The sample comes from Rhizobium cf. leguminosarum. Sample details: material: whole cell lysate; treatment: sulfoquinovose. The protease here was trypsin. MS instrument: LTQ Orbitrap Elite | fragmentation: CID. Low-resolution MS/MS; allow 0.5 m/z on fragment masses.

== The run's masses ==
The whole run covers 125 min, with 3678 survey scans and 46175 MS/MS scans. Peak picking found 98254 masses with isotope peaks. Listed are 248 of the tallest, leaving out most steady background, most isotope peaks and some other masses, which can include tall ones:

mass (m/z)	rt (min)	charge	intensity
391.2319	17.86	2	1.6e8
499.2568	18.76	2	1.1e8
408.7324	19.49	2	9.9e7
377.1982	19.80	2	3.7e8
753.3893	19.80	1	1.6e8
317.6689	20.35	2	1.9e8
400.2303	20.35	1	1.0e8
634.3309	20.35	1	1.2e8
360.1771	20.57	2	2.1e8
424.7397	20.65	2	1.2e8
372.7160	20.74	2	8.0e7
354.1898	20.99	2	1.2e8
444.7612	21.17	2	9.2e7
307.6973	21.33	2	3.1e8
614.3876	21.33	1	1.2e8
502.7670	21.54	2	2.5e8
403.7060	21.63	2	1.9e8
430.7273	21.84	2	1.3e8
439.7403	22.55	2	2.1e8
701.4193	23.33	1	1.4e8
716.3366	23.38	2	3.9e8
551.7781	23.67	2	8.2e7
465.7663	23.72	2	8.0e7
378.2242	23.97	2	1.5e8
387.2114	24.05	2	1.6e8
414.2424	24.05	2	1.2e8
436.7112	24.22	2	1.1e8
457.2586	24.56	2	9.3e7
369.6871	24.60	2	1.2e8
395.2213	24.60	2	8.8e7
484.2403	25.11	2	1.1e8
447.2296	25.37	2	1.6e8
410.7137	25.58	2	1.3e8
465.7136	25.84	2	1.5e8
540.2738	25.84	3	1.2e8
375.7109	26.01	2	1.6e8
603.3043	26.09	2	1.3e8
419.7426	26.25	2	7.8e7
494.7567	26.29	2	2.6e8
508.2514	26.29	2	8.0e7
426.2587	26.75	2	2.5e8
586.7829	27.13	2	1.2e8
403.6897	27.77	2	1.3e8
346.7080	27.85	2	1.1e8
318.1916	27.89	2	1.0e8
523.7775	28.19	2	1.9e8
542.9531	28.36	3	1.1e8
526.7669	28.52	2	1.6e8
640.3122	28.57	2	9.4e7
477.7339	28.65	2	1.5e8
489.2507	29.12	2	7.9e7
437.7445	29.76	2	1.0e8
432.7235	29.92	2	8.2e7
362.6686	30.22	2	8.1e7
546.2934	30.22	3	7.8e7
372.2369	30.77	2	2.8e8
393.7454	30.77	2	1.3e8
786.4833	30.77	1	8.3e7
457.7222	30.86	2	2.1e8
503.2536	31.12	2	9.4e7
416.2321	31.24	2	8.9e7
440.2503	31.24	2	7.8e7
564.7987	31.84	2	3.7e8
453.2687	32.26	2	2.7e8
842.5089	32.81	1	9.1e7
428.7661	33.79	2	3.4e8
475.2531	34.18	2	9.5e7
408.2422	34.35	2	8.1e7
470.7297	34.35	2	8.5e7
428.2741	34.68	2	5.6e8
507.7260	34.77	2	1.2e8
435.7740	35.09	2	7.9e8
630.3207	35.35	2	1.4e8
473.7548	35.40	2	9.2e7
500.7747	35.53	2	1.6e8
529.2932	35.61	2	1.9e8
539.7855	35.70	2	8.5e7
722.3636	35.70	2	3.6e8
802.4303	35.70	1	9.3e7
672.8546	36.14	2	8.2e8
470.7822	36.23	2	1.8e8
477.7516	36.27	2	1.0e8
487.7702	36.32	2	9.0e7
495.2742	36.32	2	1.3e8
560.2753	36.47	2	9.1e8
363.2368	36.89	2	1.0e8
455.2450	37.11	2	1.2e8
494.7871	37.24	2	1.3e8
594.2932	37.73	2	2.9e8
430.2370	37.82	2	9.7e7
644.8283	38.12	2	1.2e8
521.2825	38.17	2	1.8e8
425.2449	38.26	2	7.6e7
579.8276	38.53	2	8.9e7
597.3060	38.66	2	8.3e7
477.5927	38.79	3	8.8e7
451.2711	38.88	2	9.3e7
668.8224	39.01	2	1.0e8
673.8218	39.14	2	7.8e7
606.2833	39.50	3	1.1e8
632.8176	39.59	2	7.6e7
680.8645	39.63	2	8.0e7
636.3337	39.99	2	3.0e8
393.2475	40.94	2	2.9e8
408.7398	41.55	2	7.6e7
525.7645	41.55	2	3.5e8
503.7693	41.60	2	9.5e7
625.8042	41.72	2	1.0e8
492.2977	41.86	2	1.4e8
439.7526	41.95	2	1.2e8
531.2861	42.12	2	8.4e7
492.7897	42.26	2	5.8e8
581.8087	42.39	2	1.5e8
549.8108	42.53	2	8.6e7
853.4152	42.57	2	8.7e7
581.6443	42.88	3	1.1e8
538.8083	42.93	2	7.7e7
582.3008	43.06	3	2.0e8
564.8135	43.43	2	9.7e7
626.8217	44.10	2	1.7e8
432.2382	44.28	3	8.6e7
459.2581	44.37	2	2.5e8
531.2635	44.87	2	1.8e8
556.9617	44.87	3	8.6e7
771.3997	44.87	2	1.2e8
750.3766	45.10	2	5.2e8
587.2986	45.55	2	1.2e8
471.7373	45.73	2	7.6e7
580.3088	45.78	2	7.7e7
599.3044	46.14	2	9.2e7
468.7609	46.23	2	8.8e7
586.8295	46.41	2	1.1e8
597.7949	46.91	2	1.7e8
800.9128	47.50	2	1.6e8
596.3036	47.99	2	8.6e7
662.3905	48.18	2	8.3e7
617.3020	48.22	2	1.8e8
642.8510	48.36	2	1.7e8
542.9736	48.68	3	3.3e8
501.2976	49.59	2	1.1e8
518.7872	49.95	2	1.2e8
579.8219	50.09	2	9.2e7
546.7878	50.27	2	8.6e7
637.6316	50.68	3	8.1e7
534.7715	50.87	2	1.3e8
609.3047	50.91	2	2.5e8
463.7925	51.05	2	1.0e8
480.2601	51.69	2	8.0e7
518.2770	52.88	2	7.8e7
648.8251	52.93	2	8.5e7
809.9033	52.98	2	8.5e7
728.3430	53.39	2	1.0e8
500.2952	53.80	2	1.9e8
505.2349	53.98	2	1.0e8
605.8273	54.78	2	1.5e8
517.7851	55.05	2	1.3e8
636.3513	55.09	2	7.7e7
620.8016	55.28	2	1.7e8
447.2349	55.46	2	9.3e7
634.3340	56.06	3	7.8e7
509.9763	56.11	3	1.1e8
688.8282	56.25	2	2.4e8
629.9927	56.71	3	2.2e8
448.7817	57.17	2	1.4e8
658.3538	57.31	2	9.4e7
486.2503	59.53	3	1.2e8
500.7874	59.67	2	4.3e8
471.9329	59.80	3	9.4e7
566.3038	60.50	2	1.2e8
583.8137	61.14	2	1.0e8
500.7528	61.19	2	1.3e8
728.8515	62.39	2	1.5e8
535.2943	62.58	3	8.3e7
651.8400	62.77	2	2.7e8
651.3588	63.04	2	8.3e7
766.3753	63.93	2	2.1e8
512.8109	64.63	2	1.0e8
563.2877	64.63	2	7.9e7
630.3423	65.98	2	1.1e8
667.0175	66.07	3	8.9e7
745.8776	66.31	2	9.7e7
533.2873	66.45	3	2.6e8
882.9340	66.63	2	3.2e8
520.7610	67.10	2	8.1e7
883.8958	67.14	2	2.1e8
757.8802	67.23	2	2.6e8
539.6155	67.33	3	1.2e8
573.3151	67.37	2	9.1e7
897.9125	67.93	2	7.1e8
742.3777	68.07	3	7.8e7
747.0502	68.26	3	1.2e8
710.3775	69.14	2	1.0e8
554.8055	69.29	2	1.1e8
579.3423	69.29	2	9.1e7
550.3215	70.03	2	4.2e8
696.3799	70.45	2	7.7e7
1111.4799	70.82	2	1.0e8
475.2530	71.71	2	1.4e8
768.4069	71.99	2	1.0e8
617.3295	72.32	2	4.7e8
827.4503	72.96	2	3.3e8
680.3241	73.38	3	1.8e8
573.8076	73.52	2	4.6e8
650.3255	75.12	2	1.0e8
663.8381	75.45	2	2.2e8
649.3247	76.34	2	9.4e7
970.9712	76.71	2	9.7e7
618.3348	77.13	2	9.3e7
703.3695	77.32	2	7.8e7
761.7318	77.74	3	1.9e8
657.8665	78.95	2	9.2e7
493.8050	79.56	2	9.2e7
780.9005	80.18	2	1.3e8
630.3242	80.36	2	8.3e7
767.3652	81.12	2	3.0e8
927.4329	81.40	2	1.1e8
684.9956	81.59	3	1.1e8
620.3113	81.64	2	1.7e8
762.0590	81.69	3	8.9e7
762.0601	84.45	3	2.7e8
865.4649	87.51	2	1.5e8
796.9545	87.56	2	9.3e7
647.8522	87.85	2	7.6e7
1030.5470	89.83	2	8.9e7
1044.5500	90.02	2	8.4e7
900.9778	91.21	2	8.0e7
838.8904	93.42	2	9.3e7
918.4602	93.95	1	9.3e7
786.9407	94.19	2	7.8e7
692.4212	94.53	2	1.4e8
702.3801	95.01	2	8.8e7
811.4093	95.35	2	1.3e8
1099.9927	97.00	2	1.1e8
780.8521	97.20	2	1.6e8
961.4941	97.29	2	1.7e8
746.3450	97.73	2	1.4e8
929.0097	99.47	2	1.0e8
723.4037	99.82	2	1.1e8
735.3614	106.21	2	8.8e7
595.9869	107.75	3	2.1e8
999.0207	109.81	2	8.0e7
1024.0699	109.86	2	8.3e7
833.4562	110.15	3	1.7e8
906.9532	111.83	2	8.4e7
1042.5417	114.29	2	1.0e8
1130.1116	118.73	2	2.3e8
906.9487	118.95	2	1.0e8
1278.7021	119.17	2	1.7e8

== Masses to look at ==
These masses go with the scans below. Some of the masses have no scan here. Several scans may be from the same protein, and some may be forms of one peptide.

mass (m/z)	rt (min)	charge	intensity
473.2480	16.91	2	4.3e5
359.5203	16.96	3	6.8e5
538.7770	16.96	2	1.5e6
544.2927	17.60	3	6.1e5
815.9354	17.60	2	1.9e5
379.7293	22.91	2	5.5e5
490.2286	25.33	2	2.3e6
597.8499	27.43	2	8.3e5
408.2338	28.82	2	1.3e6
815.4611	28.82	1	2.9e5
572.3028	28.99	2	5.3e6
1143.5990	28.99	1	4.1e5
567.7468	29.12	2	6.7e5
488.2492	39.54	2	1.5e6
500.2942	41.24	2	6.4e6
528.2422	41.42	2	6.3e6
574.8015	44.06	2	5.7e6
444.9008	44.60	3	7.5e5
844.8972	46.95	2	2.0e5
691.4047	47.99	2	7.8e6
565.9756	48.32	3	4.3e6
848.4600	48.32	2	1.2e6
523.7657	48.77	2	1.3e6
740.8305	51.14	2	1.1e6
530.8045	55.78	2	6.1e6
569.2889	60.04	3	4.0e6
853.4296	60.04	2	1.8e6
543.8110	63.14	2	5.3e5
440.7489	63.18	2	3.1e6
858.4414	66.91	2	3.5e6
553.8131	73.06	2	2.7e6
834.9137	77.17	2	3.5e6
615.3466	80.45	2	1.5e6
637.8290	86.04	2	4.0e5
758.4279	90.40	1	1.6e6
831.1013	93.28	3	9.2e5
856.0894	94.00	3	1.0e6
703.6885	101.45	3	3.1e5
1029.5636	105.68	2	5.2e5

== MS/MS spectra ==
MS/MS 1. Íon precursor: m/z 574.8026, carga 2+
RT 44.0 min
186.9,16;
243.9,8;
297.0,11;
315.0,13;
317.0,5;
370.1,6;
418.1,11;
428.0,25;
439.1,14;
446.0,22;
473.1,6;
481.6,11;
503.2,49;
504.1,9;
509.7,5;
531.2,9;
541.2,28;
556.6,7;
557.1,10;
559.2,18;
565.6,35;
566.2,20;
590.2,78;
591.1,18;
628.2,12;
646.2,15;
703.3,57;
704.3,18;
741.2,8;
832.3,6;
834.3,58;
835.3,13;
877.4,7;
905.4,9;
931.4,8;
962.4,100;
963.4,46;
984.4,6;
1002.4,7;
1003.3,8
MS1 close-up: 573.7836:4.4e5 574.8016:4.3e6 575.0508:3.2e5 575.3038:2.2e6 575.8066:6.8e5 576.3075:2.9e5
What each peak is: 317.0 (y3 +VAK), 503.2 (y5 +GE), 590.2 (y6 +S), 703.3 (y7 +L), 834.3 (y8 +M), 905.4 (y9 +A), 962.4 (y10 +G), 481.6 (y10^2+), 186.9 (b2 +SV), 243.9 (b3 +G), 315.0 (b4 +A), 559.2 (b6 +ML), 646.2 (b7 +S), 832.3 (b9 +GE), 931.4 (b10 +V), 1002.4 (b11 +A), 297.0 (b4-18), 428.0 (b5-18), 541.2 (b6-18), 628.2 (b7-18), 984.4 (b11-18), 418.1 (a5), 446.0 (b5 or y4), 531.2 (y11^2+ or a6), 565.6 (parent-18^2+), 504.1 (y5 iso1), 591.1 (y6 iso1), 704.3 (y7 iso1), 835.3 (y8 iso1), 963.4 (y10 iso1)
What it could be:
- SVGAMLSGEVAK - secure, 99%
Source protein: Glutamate synthase [NADPH] large chain (gltB, A0A7Y2W3V0, Rhizobium laguerreae)

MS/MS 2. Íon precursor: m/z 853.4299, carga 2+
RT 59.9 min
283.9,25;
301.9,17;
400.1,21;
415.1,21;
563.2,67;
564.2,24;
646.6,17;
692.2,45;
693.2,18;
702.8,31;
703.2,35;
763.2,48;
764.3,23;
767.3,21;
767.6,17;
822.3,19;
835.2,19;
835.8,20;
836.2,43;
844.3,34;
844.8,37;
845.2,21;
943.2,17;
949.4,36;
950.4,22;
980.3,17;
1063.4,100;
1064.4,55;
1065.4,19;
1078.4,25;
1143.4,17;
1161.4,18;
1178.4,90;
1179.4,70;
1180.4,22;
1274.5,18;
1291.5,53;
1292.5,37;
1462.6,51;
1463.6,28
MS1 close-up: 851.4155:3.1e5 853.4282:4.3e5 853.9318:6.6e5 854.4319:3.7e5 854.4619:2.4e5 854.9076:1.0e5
What each peak is: 400.1 (y3 +RPK), 563.2 (y4 +Y), 692.2 (y5 +E), 763.2 (y6 +A), 949.4 (y7 +W), 1063.4 (y8 +N), 1178.4 (y9 +D), 1291.5 (y10 +L), 703.2 (y11^2+ +I), 767.3 (y12^2+ +E), 301.9 (b3 +ATE), 415.1 (b4 +I), 943.2 (b8), 1143.4 (b10 +AE), 1462.6 (b12 +YR), 1161.4 (y9-17), 1274.5 (y10-17), 283.9 (b3-18), 844.8 (parent-18^2+), 564.2 (y4 iso1), 693.2 (y5 iso1), 764.3 (y6 iso1), 950.4 (y7 iso1), 1064.4 (y8 iso1), 1179.4 (y9 iso1), 1292.5 (y10 iso1), 1463.6 (b12 iso1)
What it could be:
- ATEILDNWAEYRPK - secure, 99%
Source protein: Glutamate synthase [NADPH] large chain (gltB, A0A7Y2W3V0, Rhizobium laguerreae)

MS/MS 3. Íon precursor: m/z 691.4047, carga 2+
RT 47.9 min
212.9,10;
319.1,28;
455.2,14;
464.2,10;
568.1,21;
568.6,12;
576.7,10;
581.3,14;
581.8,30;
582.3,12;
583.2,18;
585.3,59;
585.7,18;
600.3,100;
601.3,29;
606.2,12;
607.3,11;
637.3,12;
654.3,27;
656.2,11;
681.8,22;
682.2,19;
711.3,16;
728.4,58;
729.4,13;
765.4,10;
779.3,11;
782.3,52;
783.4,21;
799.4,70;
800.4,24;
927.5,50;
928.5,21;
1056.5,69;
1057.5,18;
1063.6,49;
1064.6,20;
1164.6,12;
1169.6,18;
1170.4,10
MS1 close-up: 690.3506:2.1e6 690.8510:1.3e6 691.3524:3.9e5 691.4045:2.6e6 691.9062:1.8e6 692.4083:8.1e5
What each peak is: 319.1 (y3 +TAK), 600.3 (y6 +PAL), 728.4 (y7 +Q), 799.4 (y8 +A), 927.5 (y9 +Q), 464.2 (y9^2+), 1056.5 (y10 +E), 1169.6 (y11 +I), 585.3 (y11^2+), 455.2 (b4), 583.2 (b5 +Q), 654.3 (b6 +A), 782.3 (b7 +Q), 1063.6 (b10 +PAL), 1164.6 (b11 +T), 711.3 (y7-17), 637.3 (b6-17), 765.4 (b7-17), 682.2 (parent-18^2+), 601.3 (y6 iso1), 729.4 (y7 iso1), 783.4 (b7 iso1), 800.4 (y8 iso1), 928.5 (y9 iso1), 1057.5 (y10 iso1), 1064.6 (b10 iso1), 1170.4 (y11 iso1)
What it could be:
- VLIEQAQPALTAK - secure, 99%
Source protein: Glutamate synthase [NADPH] large chain (gltB, A0A7Y2W3V0, Rhizobium laguerreae)

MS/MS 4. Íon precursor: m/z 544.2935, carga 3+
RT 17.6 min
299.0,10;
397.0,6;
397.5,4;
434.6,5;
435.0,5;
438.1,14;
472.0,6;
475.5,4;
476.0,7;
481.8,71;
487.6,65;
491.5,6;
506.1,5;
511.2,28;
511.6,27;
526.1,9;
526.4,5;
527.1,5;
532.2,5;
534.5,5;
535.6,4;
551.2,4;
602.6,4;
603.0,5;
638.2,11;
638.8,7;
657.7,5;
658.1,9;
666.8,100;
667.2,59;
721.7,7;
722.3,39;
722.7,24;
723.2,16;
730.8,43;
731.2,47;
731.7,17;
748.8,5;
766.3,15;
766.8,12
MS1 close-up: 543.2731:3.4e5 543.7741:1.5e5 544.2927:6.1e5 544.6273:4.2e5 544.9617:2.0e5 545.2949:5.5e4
What each peak is: 438.1 (y4), 551.2 (y5 +L), 603.0 (y12^2+), 638.2 (y13^2+ +A), 666.8 (y14^2+ +G), 731.2 (y15^2+ +Q), 487.6 (y15^3+), 766.3 (y16^2+ +A), 511.6 (y16^3+), 299.0 (b3 +VAQ)
What it could be:
- VAQGAKPGEGGQLPGHK - secure, 99%
Source protein: Glutamate synthase [NADPH] large chain (gltB, A0A7Y2W3V0, Rhizobium laguerreae)

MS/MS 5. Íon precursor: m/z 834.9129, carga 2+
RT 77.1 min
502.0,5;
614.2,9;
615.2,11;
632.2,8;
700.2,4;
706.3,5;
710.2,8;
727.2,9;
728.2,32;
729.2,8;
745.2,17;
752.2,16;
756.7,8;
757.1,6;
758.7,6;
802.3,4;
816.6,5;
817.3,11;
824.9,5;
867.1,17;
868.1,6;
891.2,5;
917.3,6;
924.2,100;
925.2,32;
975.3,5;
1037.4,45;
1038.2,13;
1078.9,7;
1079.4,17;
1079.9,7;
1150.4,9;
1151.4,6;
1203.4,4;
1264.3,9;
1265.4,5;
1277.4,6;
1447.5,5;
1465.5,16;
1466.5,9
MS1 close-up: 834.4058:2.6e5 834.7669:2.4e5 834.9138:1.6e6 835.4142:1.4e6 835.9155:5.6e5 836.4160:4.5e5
What each peak is: 752.2 (y7), 867.1 (y8 +D), 924.2 (y9 +G), 1037.4 (y10 +I), 1150.4 (y11 +L), 1264.3 (y12 +N), 706.3 (y13^2+ +F), 756.7 (y14^2+ +T), 632.2 (b6), 745.2 (b7 +I), 802.3 (b8 +G), 917.3 (b9 +D), 1203.4 (b12 +GND), 1465.5 (b14 +YV), 502.0 (b5-17), 614.2 (b6-18), 615.2 (b6-17), 727.2 (b7-18), 728.2 (b7-17), 1447.5 (b14-18), 729.2 (b7-17 iso1), 868.1 (y8 iso1), 925.2 (y9 iso1), 1038.2 (y10 iso1), 1151.4 (y11 iso1), 1265.4 (y12 iso1), 1466.5 (b14 iso1)
What it could be:
- GVTFNLIGDGNDYVGK - secure, 99%
Source protein: Glutamate synthase [NADPH] large chain (gltB, A0A7Y2W3V0, Rhizobium laguerreae)

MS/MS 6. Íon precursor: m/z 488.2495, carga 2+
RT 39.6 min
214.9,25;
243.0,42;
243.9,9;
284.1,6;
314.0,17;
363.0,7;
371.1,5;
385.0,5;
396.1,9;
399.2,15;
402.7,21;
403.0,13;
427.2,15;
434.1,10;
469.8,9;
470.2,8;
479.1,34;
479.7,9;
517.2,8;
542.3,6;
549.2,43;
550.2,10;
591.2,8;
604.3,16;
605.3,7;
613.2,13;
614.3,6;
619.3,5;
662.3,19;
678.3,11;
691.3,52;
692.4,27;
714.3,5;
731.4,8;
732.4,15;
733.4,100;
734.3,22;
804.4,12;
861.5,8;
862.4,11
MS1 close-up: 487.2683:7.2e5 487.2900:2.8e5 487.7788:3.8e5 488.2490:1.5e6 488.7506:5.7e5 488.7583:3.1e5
What each peak is: 363.0 (y3 +MGR), 434.1 (y4 +A), 549.2 (y5 +D), 662.3 (y6 +I), 733.4 (y7 +A), 862.4 (y8 +E), 243.0 (b2 +LE), 314.0 (b3 +A), 427.2 (b4 +I), 542.3 (b5 +D), 613.2 (b6 +A), 214.9 (a2 or y2-17), 479.1 (parent-18^2+), 550.2 (y5 iso1), 614.3 (b6 iso1), 734.3 (y7 iso1)
What it could be:
- LEAIDAMGR - uncertain, 50%
- IEAIDAMGR - uncertain, 50%
Source protein: propionyl-CoA carboxylase (EHI47_05945, A0A444I805, Rhizobium leguminosarum)

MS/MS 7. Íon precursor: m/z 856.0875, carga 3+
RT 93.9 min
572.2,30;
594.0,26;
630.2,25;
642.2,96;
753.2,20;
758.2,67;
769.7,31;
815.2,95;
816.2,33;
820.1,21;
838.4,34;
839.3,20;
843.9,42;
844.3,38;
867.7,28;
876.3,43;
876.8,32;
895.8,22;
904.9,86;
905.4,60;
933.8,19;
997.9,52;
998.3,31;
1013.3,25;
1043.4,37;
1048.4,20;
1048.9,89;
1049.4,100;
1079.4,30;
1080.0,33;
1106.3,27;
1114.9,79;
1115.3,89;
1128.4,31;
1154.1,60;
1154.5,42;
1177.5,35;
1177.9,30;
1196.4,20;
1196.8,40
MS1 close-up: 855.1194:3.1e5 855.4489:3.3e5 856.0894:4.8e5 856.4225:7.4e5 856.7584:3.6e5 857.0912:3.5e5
What each peak is: 572.2 (y4), 758.2 (y6 +GE), 815.2 (y7 +G), 1043.4 (y9 +DI), 1013.3 (y19^2+), 820.1 (b16^2+), 876.3 (b17^2+ +I), 904.9 (b18^2+ +G), 933.8 (b19^2+ +G), 997.9 (b20^2+ +E), 1080.0 (b21^2+ +Y), 1115.3 (b22^2+ +A), 1196.8 (b23^2+ +Y), 895.8 (b18-18^2+), 1106.3 (b22-18^2+ or b22-17^2+), 816.2 (y7 iso1)
What it could be:
- HNAAFGTDPLLATTLDIGGEYAYR - probable, 90%
Source protein: Glutamate synthase [NADPH] large chain (gltB, A0A7Y2W3V0, Rhizobium laguerreae)

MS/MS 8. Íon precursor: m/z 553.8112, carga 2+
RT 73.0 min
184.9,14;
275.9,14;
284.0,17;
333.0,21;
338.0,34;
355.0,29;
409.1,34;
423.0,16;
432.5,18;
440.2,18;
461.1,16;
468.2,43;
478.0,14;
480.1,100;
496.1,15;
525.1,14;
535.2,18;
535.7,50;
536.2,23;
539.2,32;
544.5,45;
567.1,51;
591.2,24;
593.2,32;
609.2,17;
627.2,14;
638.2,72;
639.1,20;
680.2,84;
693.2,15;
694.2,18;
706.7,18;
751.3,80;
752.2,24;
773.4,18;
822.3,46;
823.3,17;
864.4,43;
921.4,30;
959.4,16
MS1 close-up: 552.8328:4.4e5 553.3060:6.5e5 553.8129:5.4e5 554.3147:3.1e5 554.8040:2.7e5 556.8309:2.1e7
What each peak is: 275.9 (y2 +TR), 423.0 (y3 +F), 480.1 (y4 +G), 593.2 (y5 +L), 680.2 (y6 +S), 751.3 (y7 +A), 864.4 (y8 +L), 432.5 (y8^2+), 627.2 (b6), 959.4 (y9-18), 338.0 (b3-18), 409.1 (b4-18), 496.1 (b5-18), 609.2 (b6-18), 544.5 (parent-18^2+), 752.2 (y7 iso1)
What it could be:
- EILASLGFTR - secure, 99%
Source protein: Glutamate synthase [NADPH] large chain (gltB, A0A7Y2W3V0, Rhizobium laguerreae)

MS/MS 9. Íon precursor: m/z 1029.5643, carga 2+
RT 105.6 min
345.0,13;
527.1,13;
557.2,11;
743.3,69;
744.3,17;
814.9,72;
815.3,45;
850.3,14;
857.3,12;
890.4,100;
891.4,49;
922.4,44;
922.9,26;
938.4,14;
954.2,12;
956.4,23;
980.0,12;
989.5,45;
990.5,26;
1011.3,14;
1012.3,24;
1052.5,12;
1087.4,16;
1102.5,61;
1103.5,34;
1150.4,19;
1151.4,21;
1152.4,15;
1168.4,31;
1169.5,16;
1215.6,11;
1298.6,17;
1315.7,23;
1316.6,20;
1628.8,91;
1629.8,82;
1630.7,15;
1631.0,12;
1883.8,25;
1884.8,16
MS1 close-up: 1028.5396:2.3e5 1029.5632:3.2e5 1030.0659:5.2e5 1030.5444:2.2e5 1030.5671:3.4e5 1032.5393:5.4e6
What each peak is: 345.0 (y3 +GIR), 557.2 (y5 +VI), 743.3 (y7 +GE), 890.4 (y8 +F), 989.5 (y9 +V), 1102.5 (y10 +L), 1315.7 (y12 +NV), 1628.8 (y15 +PSE), 814.9 (y15^2+), 850.3 (y16^2+ +A), 922.4 (y18^2+ +SG), 527.1 (b6), 857.3 (b9 +SEN), 956.4 (b10 +V), 1168.4 (b12 +LV), 1883.8 (b19), 938.4 (b10-18), 1052.5 (b11-17), 1150.4 (b12-18), 1151.4 (b12-17), 1298.6 (b13-17), 744.3 (y7 iso1), 891.4 (y8 iso1), 990.5 (y9 iso1), 1103.5 (y10 iso1), 1152.4 (b12-17 iso1), 1169.5 (b12 iso1), 1316.6 (y12 iso1), 1629.8 (y15 iso1), 1884.8 (b19 iso1)
What it could be:
- TLSGAPSENVLVFGEVIGIR - secure, 99%
Source protein: Flavin reductase family protein (HLI17_27110, A0A7Y2W8M9, Rhizobium laguerreae)

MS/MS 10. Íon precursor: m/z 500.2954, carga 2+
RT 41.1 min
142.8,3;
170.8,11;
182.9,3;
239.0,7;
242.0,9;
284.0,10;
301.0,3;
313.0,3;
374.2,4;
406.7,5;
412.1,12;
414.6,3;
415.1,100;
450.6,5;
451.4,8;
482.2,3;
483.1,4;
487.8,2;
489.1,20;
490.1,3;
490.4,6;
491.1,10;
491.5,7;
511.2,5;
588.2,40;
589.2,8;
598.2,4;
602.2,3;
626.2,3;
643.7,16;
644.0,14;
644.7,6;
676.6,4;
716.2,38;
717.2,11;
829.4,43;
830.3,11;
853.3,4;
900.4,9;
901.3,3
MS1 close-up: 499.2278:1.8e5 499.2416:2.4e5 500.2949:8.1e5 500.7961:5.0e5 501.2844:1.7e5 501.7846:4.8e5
What each peak is: 374.2 (y4), 489.1 (y5 +D), 588.2 (y6 +V), 716.2 (y7 +Q), 829.4 (y8 +L), 415.1 (y8^2+), 900.4 (y9 +A), 450.6 (y9^2+), 170.8 (b2 +VA), 284.0 (b3 +L), 412.1 (b4 +Q), 511.2 (b5 +V), 626.2 (b6 +D), 853.3 (b9 +GGL), 242.0 (y2-18), 483.1 (a5), 598.2 (a6), 491.1 (parent-18^2+), 490.1 (y5 iso1), 589.2 (y6 iso1), 717.2 (y7 iso1), 830.3 (y8 iso1), 901.3 (y9 iso1)
What it could be:
- VALQVDGGLK - secure, 99%
Source protein: Glutamate synthase [NADPH] large chain (gltB, A0A7Y2W3V0, Rhizobium laguerreae)

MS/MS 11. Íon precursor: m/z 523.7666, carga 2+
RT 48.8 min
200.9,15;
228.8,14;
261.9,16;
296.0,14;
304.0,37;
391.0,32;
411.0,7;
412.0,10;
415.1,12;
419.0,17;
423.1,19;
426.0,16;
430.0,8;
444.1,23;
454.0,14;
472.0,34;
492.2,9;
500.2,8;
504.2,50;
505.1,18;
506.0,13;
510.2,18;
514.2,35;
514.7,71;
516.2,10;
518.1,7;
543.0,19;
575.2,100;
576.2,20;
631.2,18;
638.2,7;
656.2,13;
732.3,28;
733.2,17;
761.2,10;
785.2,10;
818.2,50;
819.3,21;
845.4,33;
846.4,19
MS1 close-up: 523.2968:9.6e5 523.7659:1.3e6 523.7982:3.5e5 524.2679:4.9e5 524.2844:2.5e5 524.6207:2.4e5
What each peak is: 261.9 (y2 +SR), 391.0 (y3 +E), 504.2 (y4 +I), 575.2 (y5 +A), 761.2 (y6 +W), 818.2 (y7 +G), 228.8 (b2 +LD), 472.0 (b4 +GW), 543.0 (b5 +A), 656.2 (b6 +I), 785.2 (b7 +E), 454.0 (b4-18), 638.2 (b6-18), 200.9 (a2), 444.1 (a4), 514.7 (parent-18^2+), 505.1 (y4 iso1), 576.2 (y5 iso1), 819.3 (y7 iso1)
What it could be:
- LDGWAIESR - secure, 99%
Source protein: propionyl-CoA carboxylase (EHI47_05945, A0A444I805, Rhizobium leguminosarum)

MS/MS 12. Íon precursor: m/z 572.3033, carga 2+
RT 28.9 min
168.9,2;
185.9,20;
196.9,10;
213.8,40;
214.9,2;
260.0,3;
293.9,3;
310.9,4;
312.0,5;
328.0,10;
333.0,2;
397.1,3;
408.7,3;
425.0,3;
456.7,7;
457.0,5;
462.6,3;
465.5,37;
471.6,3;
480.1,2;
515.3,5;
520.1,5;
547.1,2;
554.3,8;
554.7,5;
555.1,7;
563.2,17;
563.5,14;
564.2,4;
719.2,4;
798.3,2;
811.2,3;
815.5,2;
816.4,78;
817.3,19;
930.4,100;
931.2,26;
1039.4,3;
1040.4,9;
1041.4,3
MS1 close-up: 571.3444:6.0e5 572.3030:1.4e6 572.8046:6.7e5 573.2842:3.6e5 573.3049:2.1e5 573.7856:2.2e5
What each peak is: 333.0 (y3 +SVK), 547.1 (y5 +DV), 719.2 (y7 +TA), 816.4 (y8 +P), 408.7 (y8^2+), 930.4 (y9 +N), 465.5 (y9^2+), 515.3 (y10^2+ +V), 213.8 (b2 +NV), 328.0 (b3 +N), 425.0 (b4 +P), 811.2 (b8), 798.3 (y8-18), 196.9 (b2-17), 310.9 (b3-17), 185.9 (a2), 397.1 (a4), 563.2 (parent-18^2+), 817.3 (y8 iso1), 931.2 (y9 iso1)
What it could be:
- NVNPTADVSVK - secure, 99%
Source protein: Glutamate synthase [NADPH] large chain (gltB, A0A7Y2W3V0, Rhizobium laguerreae)

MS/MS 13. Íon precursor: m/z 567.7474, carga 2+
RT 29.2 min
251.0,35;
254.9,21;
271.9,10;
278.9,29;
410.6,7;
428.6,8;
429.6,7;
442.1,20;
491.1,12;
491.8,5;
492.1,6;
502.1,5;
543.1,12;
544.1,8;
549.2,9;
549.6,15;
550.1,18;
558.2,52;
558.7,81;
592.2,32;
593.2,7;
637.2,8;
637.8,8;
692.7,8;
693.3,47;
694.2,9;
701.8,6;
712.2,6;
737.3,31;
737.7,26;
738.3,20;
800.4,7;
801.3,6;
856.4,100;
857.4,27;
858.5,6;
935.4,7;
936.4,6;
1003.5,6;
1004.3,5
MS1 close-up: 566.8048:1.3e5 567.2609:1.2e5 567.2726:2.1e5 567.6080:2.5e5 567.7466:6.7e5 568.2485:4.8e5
What each peak is: 491.1 (y4), 592.2 (y5 +T), 693.3 (y6 +T), 856.4 (y7 +Y), 428.6 (y7^2+), 1003.5 (y8 +F), 502.1 (y8^2+), 278.9 (b2 +MF), 442.1 (b3 +Y), 543.1 (b4 +T), 251.0 (a2), 558.7 (parent-18^2+), 593.2 (y5 iso1), 694.2 (y6 iso1), 857.4 (y7 iso1)
What it could be:
- MFYTTDSNR - secure, 99%
Source protein: Flavin reductase family protein (HLI17_27110, A0A7Y2W8M9, Rhizobium laguerreae)

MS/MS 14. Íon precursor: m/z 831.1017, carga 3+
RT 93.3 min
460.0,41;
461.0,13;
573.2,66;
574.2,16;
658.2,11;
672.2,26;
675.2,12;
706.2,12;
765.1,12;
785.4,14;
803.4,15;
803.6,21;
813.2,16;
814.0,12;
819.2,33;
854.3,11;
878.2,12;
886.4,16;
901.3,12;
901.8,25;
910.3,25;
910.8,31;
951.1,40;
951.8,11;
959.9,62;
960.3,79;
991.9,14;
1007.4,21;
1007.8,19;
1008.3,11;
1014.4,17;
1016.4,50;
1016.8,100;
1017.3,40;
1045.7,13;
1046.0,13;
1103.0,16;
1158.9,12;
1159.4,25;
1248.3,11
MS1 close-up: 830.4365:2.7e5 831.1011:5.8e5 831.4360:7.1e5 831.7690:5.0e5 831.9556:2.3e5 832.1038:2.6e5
What each peak is: 460.0 (y4), 573.2 (y5 +L), 672.2 (y6 +V), 785.4 (y7 +L), 886.4 (y8 +T), 1014.4 (y9 +Q), 765.1 (b7), 878.2 (b8 +I), 1248.3 (b12), 675.2 (b13^2+ +T), 803.6 (b15^2+ +QQ), 854.3 (b16^2+ +T), 910.8 (b17^2+ +L), 960.3 (b18^2+ +V), 1016.8 (b19^2+ +L), 1103.0 (b21^2+ +N(deam)G), 1159.4 (b22^2+ +L), 901.3 (b17-18^2+), 951.1 (b18-18^2+), 1007.4 (b19-18^2+), 461.0 (y4 iso1), 574.2 (y5 iso1)
What it could be:
- HAGSPWEIGLAETQQTLVLN(deam)GLR - probable, 95%
Source protein: Glutamate synthase [NADPH] large chain (gltB, A0A7Y2W3V0, Rhizobium laguerreae)

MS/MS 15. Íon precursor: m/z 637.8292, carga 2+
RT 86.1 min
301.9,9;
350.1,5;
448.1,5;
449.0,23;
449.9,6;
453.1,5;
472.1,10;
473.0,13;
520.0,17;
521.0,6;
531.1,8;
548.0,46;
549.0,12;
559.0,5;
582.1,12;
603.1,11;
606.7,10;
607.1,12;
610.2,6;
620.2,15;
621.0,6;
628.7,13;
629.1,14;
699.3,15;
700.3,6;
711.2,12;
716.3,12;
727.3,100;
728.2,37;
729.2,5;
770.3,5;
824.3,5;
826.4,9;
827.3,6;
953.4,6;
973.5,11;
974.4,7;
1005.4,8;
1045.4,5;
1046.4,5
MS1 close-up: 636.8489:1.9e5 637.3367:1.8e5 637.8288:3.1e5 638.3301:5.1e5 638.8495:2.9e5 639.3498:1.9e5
What each peak is: 531.1 (y4), 727.3 (y6 +PV), 826.4 (y7 +V), 973.5 (y8 +F), 301.9 (b2 +WD), 449.0 (b3 +F), 548.0 (b4 +V), 520.0 (a4), 628.7 (parent-18^2+), 449.9 (b3 iso1), 549.0 (b4 iso1), 728.2 (y6 iso1), 827.3 (y7 iso1), 974.4 (y8 iso1)
What it could be:
- WDFVPVLENR - uncertain, 55%
Source protein: Mandelate racemase (A4U53_17240, A0A179BWQ0, Rhizobium leguminosarum), if the peptide is right

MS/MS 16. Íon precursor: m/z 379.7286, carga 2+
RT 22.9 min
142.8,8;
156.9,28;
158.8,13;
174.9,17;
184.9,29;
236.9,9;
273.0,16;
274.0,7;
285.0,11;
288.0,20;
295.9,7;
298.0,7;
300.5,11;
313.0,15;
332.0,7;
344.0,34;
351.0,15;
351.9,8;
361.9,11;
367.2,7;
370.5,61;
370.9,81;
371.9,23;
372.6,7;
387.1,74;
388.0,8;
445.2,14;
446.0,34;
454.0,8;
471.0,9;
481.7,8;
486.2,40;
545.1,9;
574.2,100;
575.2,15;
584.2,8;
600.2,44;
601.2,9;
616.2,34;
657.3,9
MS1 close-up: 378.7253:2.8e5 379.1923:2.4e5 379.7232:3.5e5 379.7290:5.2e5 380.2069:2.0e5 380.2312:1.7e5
What each peak is: 174.9 (y1 +R), 288.0 (y2 +I), 387.1 (y3 +V), 486.2 (y4 +V), 600.2 (y5 +N), 300.5 (y5^2+), 657.3 (y6 +G), 158.8 (b2 +TG), 273.0 (b3 +N), 471.0 (b5 +VV), 584.2 (b6 +I), 156.9 (y1-18), 454.0 (b5-17), 370.9 (parent-18^2+), 388.0 (y3 iso1), 601.2 (y5 iso1)
What it could be:
- TGNVVIR - secure, 99%
Source protein: propionyl-CoA carboxylase (EHI47_05945, A0A444I805, Rhizobium leguminosarum)

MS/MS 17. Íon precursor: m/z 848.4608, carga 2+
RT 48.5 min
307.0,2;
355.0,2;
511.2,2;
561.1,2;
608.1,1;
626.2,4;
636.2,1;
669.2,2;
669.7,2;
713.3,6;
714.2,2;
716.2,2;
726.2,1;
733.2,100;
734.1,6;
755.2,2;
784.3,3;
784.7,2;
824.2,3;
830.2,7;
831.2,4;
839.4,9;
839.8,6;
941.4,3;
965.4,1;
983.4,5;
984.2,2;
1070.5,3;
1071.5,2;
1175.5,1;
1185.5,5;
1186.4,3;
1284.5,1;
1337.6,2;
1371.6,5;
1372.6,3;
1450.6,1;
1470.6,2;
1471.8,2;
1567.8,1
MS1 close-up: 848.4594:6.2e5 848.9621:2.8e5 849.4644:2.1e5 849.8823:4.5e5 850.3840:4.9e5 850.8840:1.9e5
What each peak is: 713.3 (y7), 941.4 (y9 +VE), 1070.5 (y10 +E), 1185.5 (y11 +D), 1371.6 (y13 +SV), 784.3 (y15^2+ +PV), 511.2 (b5), 626.2 (b6 +D), 983.4 (b9 +EVE), 1337.6 (b13), 669.2 (b13^2+), 1450.6 (b14 +I), 824.2 (y8-18), 965.4 (b9-18), 839.4 (parent-18^2+), 714.2 (y7 iso1), 984.2 (b9 iso1), 1071.5 (y10 iso1), 1186.4 (y11 iso1), 1372.6 (y13 iso1)
What it could be:
- KPVSVDEVEPAADIVK - secure, 99%
Source protein: Glutamate synthase [NADPH] large chain (gltB, A0A7Y2W3V0, Rhizobium laguerreae)

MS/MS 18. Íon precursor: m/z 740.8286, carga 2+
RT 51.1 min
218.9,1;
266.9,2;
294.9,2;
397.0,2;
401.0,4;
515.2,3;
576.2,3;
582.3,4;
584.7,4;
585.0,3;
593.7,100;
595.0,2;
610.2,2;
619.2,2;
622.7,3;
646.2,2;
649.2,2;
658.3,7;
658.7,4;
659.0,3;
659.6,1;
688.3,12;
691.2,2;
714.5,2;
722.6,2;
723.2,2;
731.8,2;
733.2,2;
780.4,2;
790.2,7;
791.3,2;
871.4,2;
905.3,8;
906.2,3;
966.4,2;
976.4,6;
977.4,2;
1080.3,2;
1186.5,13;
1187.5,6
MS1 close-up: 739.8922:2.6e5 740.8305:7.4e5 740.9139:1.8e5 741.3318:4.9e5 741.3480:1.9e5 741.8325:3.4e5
What each peak is: 401.0 (y3 +PER), 515.2 (y4 +N), 646.2 (y5 +M), 790.2 (y7 +GS), 905.3 (y8 +D), 976.4 (y9 +A), 1186.5 (y11 +PL), 593.7 (y11^2+), 294.9 (b2 +YM), 576.2 (b5 +PLA), 691.2 (b6 +D), 966.4 (b9 +GSM), 1080.3 (b10 +N), 584.7 (y11-18^2+), 791.3 (y7 iso1), 906.2 (y8 iso1), 977.4 (y9 iso1), 1187.5 (y11 iso1)
What it could be:
- YMPLADGSMNPER - secure, 99%
Source protein: Glutamate synthase [NADPH] large chain (gltB, A0A7Y2W3V0, Rhizobium laguerreae)

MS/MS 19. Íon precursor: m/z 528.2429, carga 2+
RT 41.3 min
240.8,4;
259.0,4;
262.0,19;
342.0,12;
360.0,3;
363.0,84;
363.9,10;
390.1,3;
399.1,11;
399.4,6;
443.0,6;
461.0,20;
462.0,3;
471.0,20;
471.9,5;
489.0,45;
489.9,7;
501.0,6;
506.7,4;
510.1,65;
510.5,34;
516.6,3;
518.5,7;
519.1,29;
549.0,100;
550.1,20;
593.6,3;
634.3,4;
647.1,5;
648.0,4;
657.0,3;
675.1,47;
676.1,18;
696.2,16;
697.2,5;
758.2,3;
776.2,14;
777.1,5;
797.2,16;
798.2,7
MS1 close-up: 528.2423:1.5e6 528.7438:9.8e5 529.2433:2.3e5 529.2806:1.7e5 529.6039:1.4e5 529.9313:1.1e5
What each peak is: 262.0 (y2 +SR), 363.0 (y3 +T), 549.0 (y4 +W), 696.2 (y5 +F), 797.2 (y6 +T), 399.1 (y6^2+), 259.0 (b2 +EE), 360.0 (b3 +T), 240.8 (b2-18), 342.0 (b3-18), 489.0 (b4-18), 675.1 (b5-18), 776.2 (b6-18), 519.1 (parent-18^2+), 363.9 (y3 iso1), 489.9 (b4-18 iso1), 550.1 (y4 iso1), 676.1 (b5-18 iso1), 697.2 (y5 iso1), 777.1 (b6-18 iso1), 798.2 (y6 iso1)
What it could be:
- EETFWTSR - secure, 99%
Source protein: Glutamate synthase [NADPH] large chain (gltB, A0A7Y2W3V0, Rhizobium laguerreae)

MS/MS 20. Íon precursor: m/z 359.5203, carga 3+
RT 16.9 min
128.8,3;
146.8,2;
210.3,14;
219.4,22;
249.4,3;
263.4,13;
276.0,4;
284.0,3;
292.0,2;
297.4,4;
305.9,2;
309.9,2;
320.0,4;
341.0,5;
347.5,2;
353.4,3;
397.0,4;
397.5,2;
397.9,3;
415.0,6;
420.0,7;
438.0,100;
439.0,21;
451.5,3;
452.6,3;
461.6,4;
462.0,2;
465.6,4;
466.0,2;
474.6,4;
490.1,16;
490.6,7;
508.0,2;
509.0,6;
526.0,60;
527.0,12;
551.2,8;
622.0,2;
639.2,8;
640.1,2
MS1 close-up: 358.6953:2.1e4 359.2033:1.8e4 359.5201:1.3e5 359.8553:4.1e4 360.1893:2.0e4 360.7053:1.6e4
What each peak is: 438.0 (y4), 219.4 (y4^2+), 551.2 (y5 +L), 461.6 (y9^2+), 490.1 (y10^2+ +G), 526.0 (b6), 263.4 (b6^2+), 639.2 (b7 +L), 320.0 (b7^2+), 465.6 (b10^2+ +PGH), 439.0 (y4 iso1), 527.0 (b6 iso1), 640.1 (b7 iso1)
What it could be:
- PGEGGQLPGHK - secure, 99%
Source protein: Glutamate synthase [NADPH] large chain (gltB, A0A7Y2W3V0, Rhizobium laguerreae)

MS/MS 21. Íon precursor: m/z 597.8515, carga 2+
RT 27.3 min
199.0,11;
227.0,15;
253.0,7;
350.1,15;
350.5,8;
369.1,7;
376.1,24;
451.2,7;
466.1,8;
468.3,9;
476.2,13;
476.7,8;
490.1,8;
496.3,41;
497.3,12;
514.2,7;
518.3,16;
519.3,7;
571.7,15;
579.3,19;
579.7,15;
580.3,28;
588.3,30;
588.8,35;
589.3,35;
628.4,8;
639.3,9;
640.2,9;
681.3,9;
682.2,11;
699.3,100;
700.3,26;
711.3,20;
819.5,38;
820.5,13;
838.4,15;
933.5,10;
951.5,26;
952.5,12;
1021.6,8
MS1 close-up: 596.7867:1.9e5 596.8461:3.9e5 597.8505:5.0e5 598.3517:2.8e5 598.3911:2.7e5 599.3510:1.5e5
What each peak is: 376.1 (y3 +NSR), 699.3 (y6 +PPE), 350.1 (y6^2+), 496.3 (b4), 819.5 (b7 +PPE), 933.5 (b8 +N), 681.3 (y6-18), 838.4 (y7-17), 951.5 (y8-17), 468.3 (a4), 588.8 (parent-18^2+), 497.3 (b4 iso1), 700.3 (y6 iso1), 820.5 (b7 iso1), 952.5 (y8-17 iso1)
What it could be:
- IIIRPPENSR - favoured, 65%
Source protein: Glutamate synthase [NADPH] large chain (gltB, A0A7Y2W3V0, Rhizobium laguerreae), if the peptide is right

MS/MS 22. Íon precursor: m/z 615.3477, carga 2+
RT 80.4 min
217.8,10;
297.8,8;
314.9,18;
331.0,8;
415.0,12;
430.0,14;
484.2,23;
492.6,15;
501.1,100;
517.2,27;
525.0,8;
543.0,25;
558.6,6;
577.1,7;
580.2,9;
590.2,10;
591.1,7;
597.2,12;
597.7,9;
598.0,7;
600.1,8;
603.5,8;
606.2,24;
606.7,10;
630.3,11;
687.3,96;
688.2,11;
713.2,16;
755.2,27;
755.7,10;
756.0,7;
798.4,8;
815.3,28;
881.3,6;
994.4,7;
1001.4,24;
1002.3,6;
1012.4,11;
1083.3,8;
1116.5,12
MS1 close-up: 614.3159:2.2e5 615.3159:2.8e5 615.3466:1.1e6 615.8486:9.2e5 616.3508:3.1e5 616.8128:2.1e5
What each peak is: 217.8 (y2 +AK), 331.0 (y3 +I), 430.0 (y4 +V), 517.2 (y5 +S), 630.3 (y6 +L), 687.3 (y7 +G), 815.3 (y8 +Q), 1001.4 (y9 +W), 501.1 (y9^2+), 1116.5 (y10 +D), 558.6 (y10^2+), 415.0 (b3 +IDW), 543.0 (b4 +Q), 600.1 (b5 +G), 713.2 (b6 +L), 1012.4 (b9 +SVI), 1083.3 (b10 +A), 798.4 (y8-17), 525.0 (b4-18), 881.3 (b8-18), 994.4 (b9-18), 606.2 (parent-18^2+), 688.2 (y7 iso1), 1002.3 (y9 iso1)
What it could be:
- IDWQGLSVIAK - secure, 99%
Source protein: a variant or close relative of propionyl-CoA carboxylase (EHI47_05945, A0A444I805, Rhizobium leguminosarum)

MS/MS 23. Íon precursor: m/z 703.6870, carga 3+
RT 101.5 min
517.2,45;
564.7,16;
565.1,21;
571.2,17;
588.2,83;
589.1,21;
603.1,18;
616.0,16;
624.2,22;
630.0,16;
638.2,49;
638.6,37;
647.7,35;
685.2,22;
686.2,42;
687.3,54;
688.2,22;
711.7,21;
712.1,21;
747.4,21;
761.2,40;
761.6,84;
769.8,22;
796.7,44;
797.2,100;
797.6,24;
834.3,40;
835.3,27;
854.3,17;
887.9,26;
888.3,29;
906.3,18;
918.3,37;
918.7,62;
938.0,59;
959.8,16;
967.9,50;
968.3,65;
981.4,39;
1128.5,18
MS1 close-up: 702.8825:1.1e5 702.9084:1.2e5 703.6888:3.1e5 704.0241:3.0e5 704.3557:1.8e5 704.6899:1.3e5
What each peak is: 517.2 (y4), 588.2 (y5 +A), 687.3 (y6 +V), 834.3 (y7 +F), 638.2 (b11^2+), 711.7 (b12^2+ +F), 761.6 (b13^2+ +V), 797.2 (b14^2+ +A), 854.3 (b15^2+ +N), 918.7 (b16^2+ +E), 968.3 (b17^2+ +V), 571.2 (y5-17), 564.7 (y9^2+ or b10^2+), 981.4 (y8 or b9), 1128.5 (y9 or b10), 589.1 (y5 iso1), 688.2 (y6 iso1), 835.3 (y7 iso1)
What it could be:
- GAPEHVINYFFFVANEVR - secure, 99%
Source protein: Glutamate synthase [NADPH] large chain (gltB, A0A7Y2W3V0, Rhizobium laguerreae)

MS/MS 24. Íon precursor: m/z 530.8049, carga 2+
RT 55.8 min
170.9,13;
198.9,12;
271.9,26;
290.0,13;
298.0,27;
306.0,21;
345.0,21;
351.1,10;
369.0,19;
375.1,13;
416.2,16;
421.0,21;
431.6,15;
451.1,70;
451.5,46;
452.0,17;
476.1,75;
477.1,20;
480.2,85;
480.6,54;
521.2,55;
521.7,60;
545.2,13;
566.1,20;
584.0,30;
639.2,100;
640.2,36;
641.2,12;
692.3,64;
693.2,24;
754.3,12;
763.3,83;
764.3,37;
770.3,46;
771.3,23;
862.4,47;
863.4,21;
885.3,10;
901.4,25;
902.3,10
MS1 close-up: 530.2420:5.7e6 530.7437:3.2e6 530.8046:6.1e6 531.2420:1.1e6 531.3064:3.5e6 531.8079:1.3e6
What each peak is: 416.2 (y4), 545.2 (y5 +E), 692.3 (y6 +F), 763.3 (y7 +A), 862.4 (y8 +V), 431.6 (y8^2+), 480.2 (y9^2+ +P), 198.9 (b2 +TP), 298.0 (b3 +V), 369.0 (b4 +A), 351.1 (b4-18), 170.9 (a2), 521.7 (parent-18^2+), 693.2 (y6 iso1), 764.3 (y7 iso1), 863.4 (y8 iso1)
What it could be:
- TPVAFEVGIK - secure, 99%
Source protein: Glutamate synthase [NADPH] large chain (gltB, A0A7Y2W3V0, Rhizobium laguerreae)

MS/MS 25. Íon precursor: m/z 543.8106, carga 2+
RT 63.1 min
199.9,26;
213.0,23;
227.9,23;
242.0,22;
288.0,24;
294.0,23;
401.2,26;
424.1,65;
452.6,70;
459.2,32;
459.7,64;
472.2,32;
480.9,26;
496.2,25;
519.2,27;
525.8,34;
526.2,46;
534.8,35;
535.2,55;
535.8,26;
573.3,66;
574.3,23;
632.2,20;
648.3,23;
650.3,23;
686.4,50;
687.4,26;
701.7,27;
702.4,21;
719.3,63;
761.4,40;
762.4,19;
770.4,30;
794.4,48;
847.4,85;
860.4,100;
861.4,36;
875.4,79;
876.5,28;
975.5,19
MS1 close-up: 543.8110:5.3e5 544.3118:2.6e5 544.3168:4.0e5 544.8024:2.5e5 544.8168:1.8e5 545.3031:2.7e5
What each peak is: 288.0 (y2 +IR), 472.2 (y4 +AL), 573.3 (y5 +T), 686.4 (y6 +L), 496.2 (b5-18), 401.2 (b4 or y3), 535.2 (parent-18^2+), 574.3 (y5 iso1), 687.4 (y6 iso1)
What it could be:
- EAAELTALIR - secure, 99%
Source protein: Mandelate racemase (A4U53_17240, A0A179BWQ0, Rhizobium leguminosarum)

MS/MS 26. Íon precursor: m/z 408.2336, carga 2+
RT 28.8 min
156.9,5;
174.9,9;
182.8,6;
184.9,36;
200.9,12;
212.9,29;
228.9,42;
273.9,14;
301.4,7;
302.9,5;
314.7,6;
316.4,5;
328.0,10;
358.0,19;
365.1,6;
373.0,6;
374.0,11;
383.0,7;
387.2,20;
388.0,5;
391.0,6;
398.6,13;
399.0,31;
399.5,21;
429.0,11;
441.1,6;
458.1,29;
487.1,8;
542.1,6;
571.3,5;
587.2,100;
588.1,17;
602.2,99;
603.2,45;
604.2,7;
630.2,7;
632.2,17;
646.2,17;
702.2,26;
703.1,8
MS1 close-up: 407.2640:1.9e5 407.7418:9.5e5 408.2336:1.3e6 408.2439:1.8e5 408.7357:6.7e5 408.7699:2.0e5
What each peak is: 174.9 (y1 +R), 273.9 (y2 +V), 387.2 (y3 +I), 458.1 (y4 +A), 587.2 (y5 +E), 702.2 (y6 +D), 228.9 (b2 +ID), 358.0 (b3 +E), 429.0 (b4 +A), 542.1 (b5 +I), 156.9 (y1-18), 441.1 (y4-17), 200.9 (a2), 399.0 (parent-18^2+), 388.0 (y3 iso1), 588.1 (y5 iso1), 703.1 (y6 iso1)
What it could be:
- IDEAIVR - secure, 99%
Source protein: Flavin reductase family protein (HLI17_27110, A0A7Y2W8M9, Rhizobium laguerreae)

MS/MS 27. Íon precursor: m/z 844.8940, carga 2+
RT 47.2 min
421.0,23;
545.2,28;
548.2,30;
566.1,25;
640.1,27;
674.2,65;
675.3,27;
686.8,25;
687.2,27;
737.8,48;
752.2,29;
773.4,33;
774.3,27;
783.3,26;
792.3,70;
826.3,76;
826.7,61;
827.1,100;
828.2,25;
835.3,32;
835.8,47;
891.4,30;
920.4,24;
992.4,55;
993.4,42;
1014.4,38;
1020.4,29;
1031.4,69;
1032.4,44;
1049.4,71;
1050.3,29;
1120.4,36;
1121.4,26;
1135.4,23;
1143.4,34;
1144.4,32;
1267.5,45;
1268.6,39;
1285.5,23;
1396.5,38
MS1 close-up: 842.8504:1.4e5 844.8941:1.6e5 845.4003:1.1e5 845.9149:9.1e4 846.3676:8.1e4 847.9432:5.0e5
What each peak is: 674.2 (y6), 773.4 (y7 +V), 920.4 (y8 +M(ox)), 1049.4 (y9 +E), 1120.4 (y10 +A), 1267.5 (y11 +F), 1396.5 (y12 +E), 421.0 (b3 +YQE), 1014.4 (b8), 835.3 (parent-18^2+), 675.3 (y6 iso1), 1050.3 (y9 iso1), 1121.4 (y10 iso1), 1268.6 (y11 iso1)
What it could be:
- YQEFAEM(ox)VNNSALR with an M+1 precursor - secure, 99%
Source protein: Glutamate synthase [NADPH] large chain (gltB, A0A7Y2W3V0, Rhizobium laguerreae)

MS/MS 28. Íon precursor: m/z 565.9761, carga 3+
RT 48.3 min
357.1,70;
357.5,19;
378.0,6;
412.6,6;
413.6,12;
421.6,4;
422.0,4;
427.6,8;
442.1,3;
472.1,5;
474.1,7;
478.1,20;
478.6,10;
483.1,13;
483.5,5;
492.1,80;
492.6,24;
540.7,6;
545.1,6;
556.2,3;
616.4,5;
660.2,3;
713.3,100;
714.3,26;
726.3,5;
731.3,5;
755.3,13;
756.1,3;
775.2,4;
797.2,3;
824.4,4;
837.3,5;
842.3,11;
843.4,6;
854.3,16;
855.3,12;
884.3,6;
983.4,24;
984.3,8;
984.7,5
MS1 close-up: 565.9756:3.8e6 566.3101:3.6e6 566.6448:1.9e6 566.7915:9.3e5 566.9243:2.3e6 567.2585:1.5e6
What each peak is: 474.1 (y4), 545.1 (y5 +A), 616.4 (y6 +A), 713.3 (y7 +P), 357.1 (y7^2+), 842.3 (y8 +E), 421.6 (y8^2+), 755.3 (b7), 854.3 (b8 +V), 427.6 (b8^2+), 983.4 (b9 +E), 492.1 (b9^2+), 540.7 (b10^2+ +P), 824.4 (y8-18), 837.3 (b8-17), 483.1 (b9-18^2+), 660.2 (b13-18^2+), 714.3 (y7 iso1), 756.1 (b7 iso1), 843.4 (y8 iso1), 984.3 (b9 iso1)
What it could be:
- KPVSVDEVEPAADIVK - secure, 99%
Source protein: Glutamate synthase [NADPH] large chain (gltB, A0A7Y2W3V0, Rhizobium laguerreae)

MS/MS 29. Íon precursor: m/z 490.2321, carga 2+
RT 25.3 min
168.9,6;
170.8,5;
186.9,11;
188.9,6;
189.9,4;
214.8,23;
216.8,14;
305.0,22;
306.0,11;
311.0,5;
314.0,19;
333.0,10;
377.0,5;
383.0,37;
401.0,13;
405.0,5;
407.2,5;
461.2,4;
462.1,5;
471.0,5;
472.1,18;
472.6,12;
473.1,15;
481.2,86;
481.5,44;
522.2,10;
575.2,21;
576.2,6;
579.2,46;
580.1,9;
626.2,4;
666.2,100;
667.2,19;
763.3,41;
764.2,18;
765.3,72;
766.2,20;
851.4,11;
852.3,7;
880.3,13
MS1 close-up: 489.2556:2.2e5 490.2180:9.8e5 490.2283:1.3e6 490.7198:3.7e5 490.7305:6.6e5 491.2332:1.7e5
What each peak is: 407.2 (y3 +MTR), 522.2 (y4 +D), 579.2 (y5 +G), 666.2 (y6 +S), 765.3 (y7 +V), 880.3 (y8 +D), 314.0 (b3 +VDV), 401.0 (b4 +S), 383.0 (y7^2+ or b4-18), 481.2 (parent-18^2+), 580.1 (y5 iso1), 667.2 (y6 iso1), 766.2 (y7 iso1)
What it could be:
- VDVSGDMTR - probable, 90%
Source protein: Glutamate synthase [NADPH] large chain (gltB, A0A7Y2W3V0, Rhizobium laguerreae)

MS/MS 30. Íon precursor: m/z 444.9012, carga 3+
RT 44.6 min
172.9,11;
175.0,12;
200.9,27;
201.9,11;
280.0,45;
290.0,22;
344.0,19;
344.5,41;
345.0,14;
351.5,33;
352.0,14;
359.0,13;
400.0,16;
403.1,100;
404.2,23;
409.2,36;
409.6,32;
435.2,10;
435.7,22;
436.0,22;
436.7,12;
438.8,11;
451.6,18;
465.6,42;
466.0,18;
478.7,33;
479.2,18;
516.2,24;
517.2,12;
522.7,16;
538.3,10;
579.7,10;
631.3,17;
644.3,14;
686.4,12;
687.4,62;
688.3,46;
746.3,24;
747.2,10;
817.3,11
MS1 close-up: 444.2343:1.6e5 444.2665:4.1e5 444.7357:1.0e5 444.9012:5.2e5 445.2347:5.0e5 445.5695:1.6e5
What each peak is: 175.0 (y1 +R), 290.0 (y2 +D), 403.1 (y3 +L), 516.2 (y4 +I), 631.3 (y5 +D), 746.3 (y6 +D), 478.7 (y8^2+ +PI), 351.5 (b6^2+), 817.3 (b7 +D), 409.2 (b7^2+), 465.6 (b8^2+ +I), 522.7 (b9^2+ +L), 579.7 (b10^2+ +D), 438.8 (parent-18^3+), 404.2 (y3 iso1), 747.2 (y6 iso1)
What it could be:
- (pyro)-QKHPIDDILDR - secure, 99%
Source protein: Glutamate synthase [NADPH] large chain (gltB, A0A7Y2W3V0, Rhizobium laguerreae)

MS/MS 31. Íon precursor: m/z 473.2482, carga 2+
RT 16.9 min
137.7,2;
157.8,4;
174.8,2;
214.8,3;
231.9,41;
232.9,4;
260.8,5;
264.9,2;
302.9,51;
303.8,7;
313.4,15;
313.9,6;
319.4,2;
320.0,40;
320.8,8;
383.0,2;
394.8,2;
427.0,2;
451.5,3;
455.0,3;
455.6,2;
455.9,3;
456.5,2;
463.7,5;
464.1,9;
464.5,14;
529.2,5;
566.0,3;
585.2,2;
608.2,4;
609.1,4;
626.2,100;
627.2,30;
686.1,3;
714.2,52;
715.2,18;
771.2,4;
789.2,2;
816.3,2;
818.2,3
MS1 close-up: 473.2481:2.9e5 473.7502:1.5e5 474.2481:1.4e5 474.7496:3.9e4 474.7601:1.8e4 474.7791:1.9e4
What each peak is: 231.9 (y2 +GR), 529.2 (y5 +PAE), 264.9 (y5^2+), 626.2 (y6 +P), 313.4 (y6^2+), 320.0 (b2 +YR), 585.2 (b5 +PPA), 714.2 (b6 +E), 771.2 (b7 +G), 608.2 (y6-18), 302.9 (b2-17), 686.1 (a6), 464.1 (parent-18^2+), 627.2 (y6 iso1), 715.2 (b6 iso1)
What it could be:
- YRPPAEGR - probable, 90%
Source protein: propionyl-CoA carboxylase (EHI47_05945, A0A444I805, Rhizobium leguminosarum)

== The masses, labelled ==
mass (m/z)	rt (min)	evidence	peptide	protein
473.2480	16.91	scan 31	YRPPAEGR	propionyl-CoA carboxylase (A0A444I805)
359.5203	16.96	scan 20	PGEGGQLPGHK	gltB
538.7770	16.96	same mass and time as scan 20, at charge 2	PGEGGQLPGHK	gltB
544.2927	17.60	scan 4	VAQGAKPGEGGQLPGHK	gltB
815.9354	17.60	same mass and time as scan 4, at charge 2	VAQGAKPGEGGQLPGHK	gltB
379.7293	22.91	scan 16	TGNVVIR	propionyl-CoA carboxylase (A0A444I805)
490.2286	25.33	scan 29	VDVSGDMTR	gltB
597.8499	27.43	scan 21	IIIRPPENSR (uncertain)	gltB, if the peptide is right
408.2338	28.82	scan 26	IDEAIVR	Flavin reductase family protein (A0A7Y2W8M9)
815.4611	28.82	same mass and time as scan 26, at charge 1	IDEAIVR	Flavin reductase family protein (A0A7Y2W8M9)
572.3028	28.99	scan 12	NVNPTADVSVK	gltB
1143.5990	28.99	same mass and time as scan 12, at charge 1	NVNPTADVSVK	gltB
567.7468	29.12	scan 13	MFYTTDSNR	Flavin reductase family protein (A0A7Y2W8M9)
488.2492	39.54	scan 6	LEAIDAMGR (I or L uncertain)	propionyl-CoA carboxylase (A0A444I805)
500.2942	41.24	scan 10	VALQVDGGLK	gltB
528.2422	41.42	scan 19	EETFWTSR	gltB
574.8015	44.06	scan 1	SVGAMLSGEVAK	gltB
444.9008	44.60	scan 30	(pyro)-QKHPIDDILDR	gltB
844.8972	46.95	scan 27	YQEFAEM(ox)VNNSALR with an M+1 precursor	gltB
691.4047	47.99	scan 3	VLIEQAQPALTAK	gltB
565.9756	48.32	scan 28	KPVSVDEVEPAADIVK	gltB
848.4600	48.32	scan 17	KPVSVDEVEPAADIVK	gltB
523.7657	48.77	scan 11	LDGWAIESR	propionyl-CoA carboxylase (A0A444I805)
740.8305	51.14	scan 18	YMPLADGSMNPER	gltB
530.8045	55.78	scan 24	TPVAFEVGIK	gltB
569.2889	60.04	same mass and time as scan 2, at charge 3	ATEILDNWAEYRPK	gltB
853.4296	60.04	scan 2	ATEILDNWAEYRPK	gltB
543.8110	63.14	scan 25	EAAELTALIR	Mandelate racemase (A0A179BWQ0)
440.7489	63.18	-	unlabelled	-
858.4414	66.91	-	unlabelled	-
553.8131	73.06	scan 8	EILASLGFTR	gltB
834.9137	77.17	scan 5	GVTFNLIGDGNDYVGK	gltB
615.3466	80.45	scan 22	IDWQGLSVIAK	a variant or close relative of propionyl-CoA carboxylase (A0A444I805)
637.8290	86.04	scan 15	WDFVPVLENR (uncertain)	Mandelate racemase (A0A179BWQ0), if the peptide is right
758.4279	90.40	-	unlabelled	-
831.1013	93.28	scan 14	HAGSPWEIGLAETQQTLVLN(deam)GLR	gltB
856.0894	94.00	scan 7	HNAAFGTDPLLATTLDIGGEYAYR	gltB
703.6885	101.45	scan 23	GAPEHVINYFFFVANEVR	gltB
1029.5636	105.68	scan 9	TLSGAPSENVLVFGEVIGIR	Flavin reductase family protein (A0A7Y2W8M9)

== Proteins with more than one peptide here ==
- Scans 1, 2, 3, 4, 5, 7, 8, 10, 12, 14, 17, 18, 19, 20, 23, 24, 27, 28, 29 and 30: 19 peptides of Glutamate synthase [NADPH] large chain (gltB, A0A7Y2W3V0, Rhizobium laguerreae). These scans cover residues 816-839, 867-880, 899-914, 957-969, 997-1013, 1054-1064, 1105-1127, 1130-1139, 1195-1222, 1261-1302, 1307-1318, 1349-1364, 1504-1512 and 1534-1547 of its 1573 residues. Scan 21 may belong here too.
- Scans 6, 11, 16, 22 and 31: 5 peptides of propionyl-CoA carboxylase (EHI47_05945, A0A444I805, Rhizobium leguminosarum) or of its close relatives.
- Scans 9, 13 and 26: 3 peptides of Flavin reductase family protein (HLI17_27110, A0A7Y2W8M9, Rhizobium laguerreae). These scans cover residues 1-9 and 140-166 of its 205 residues.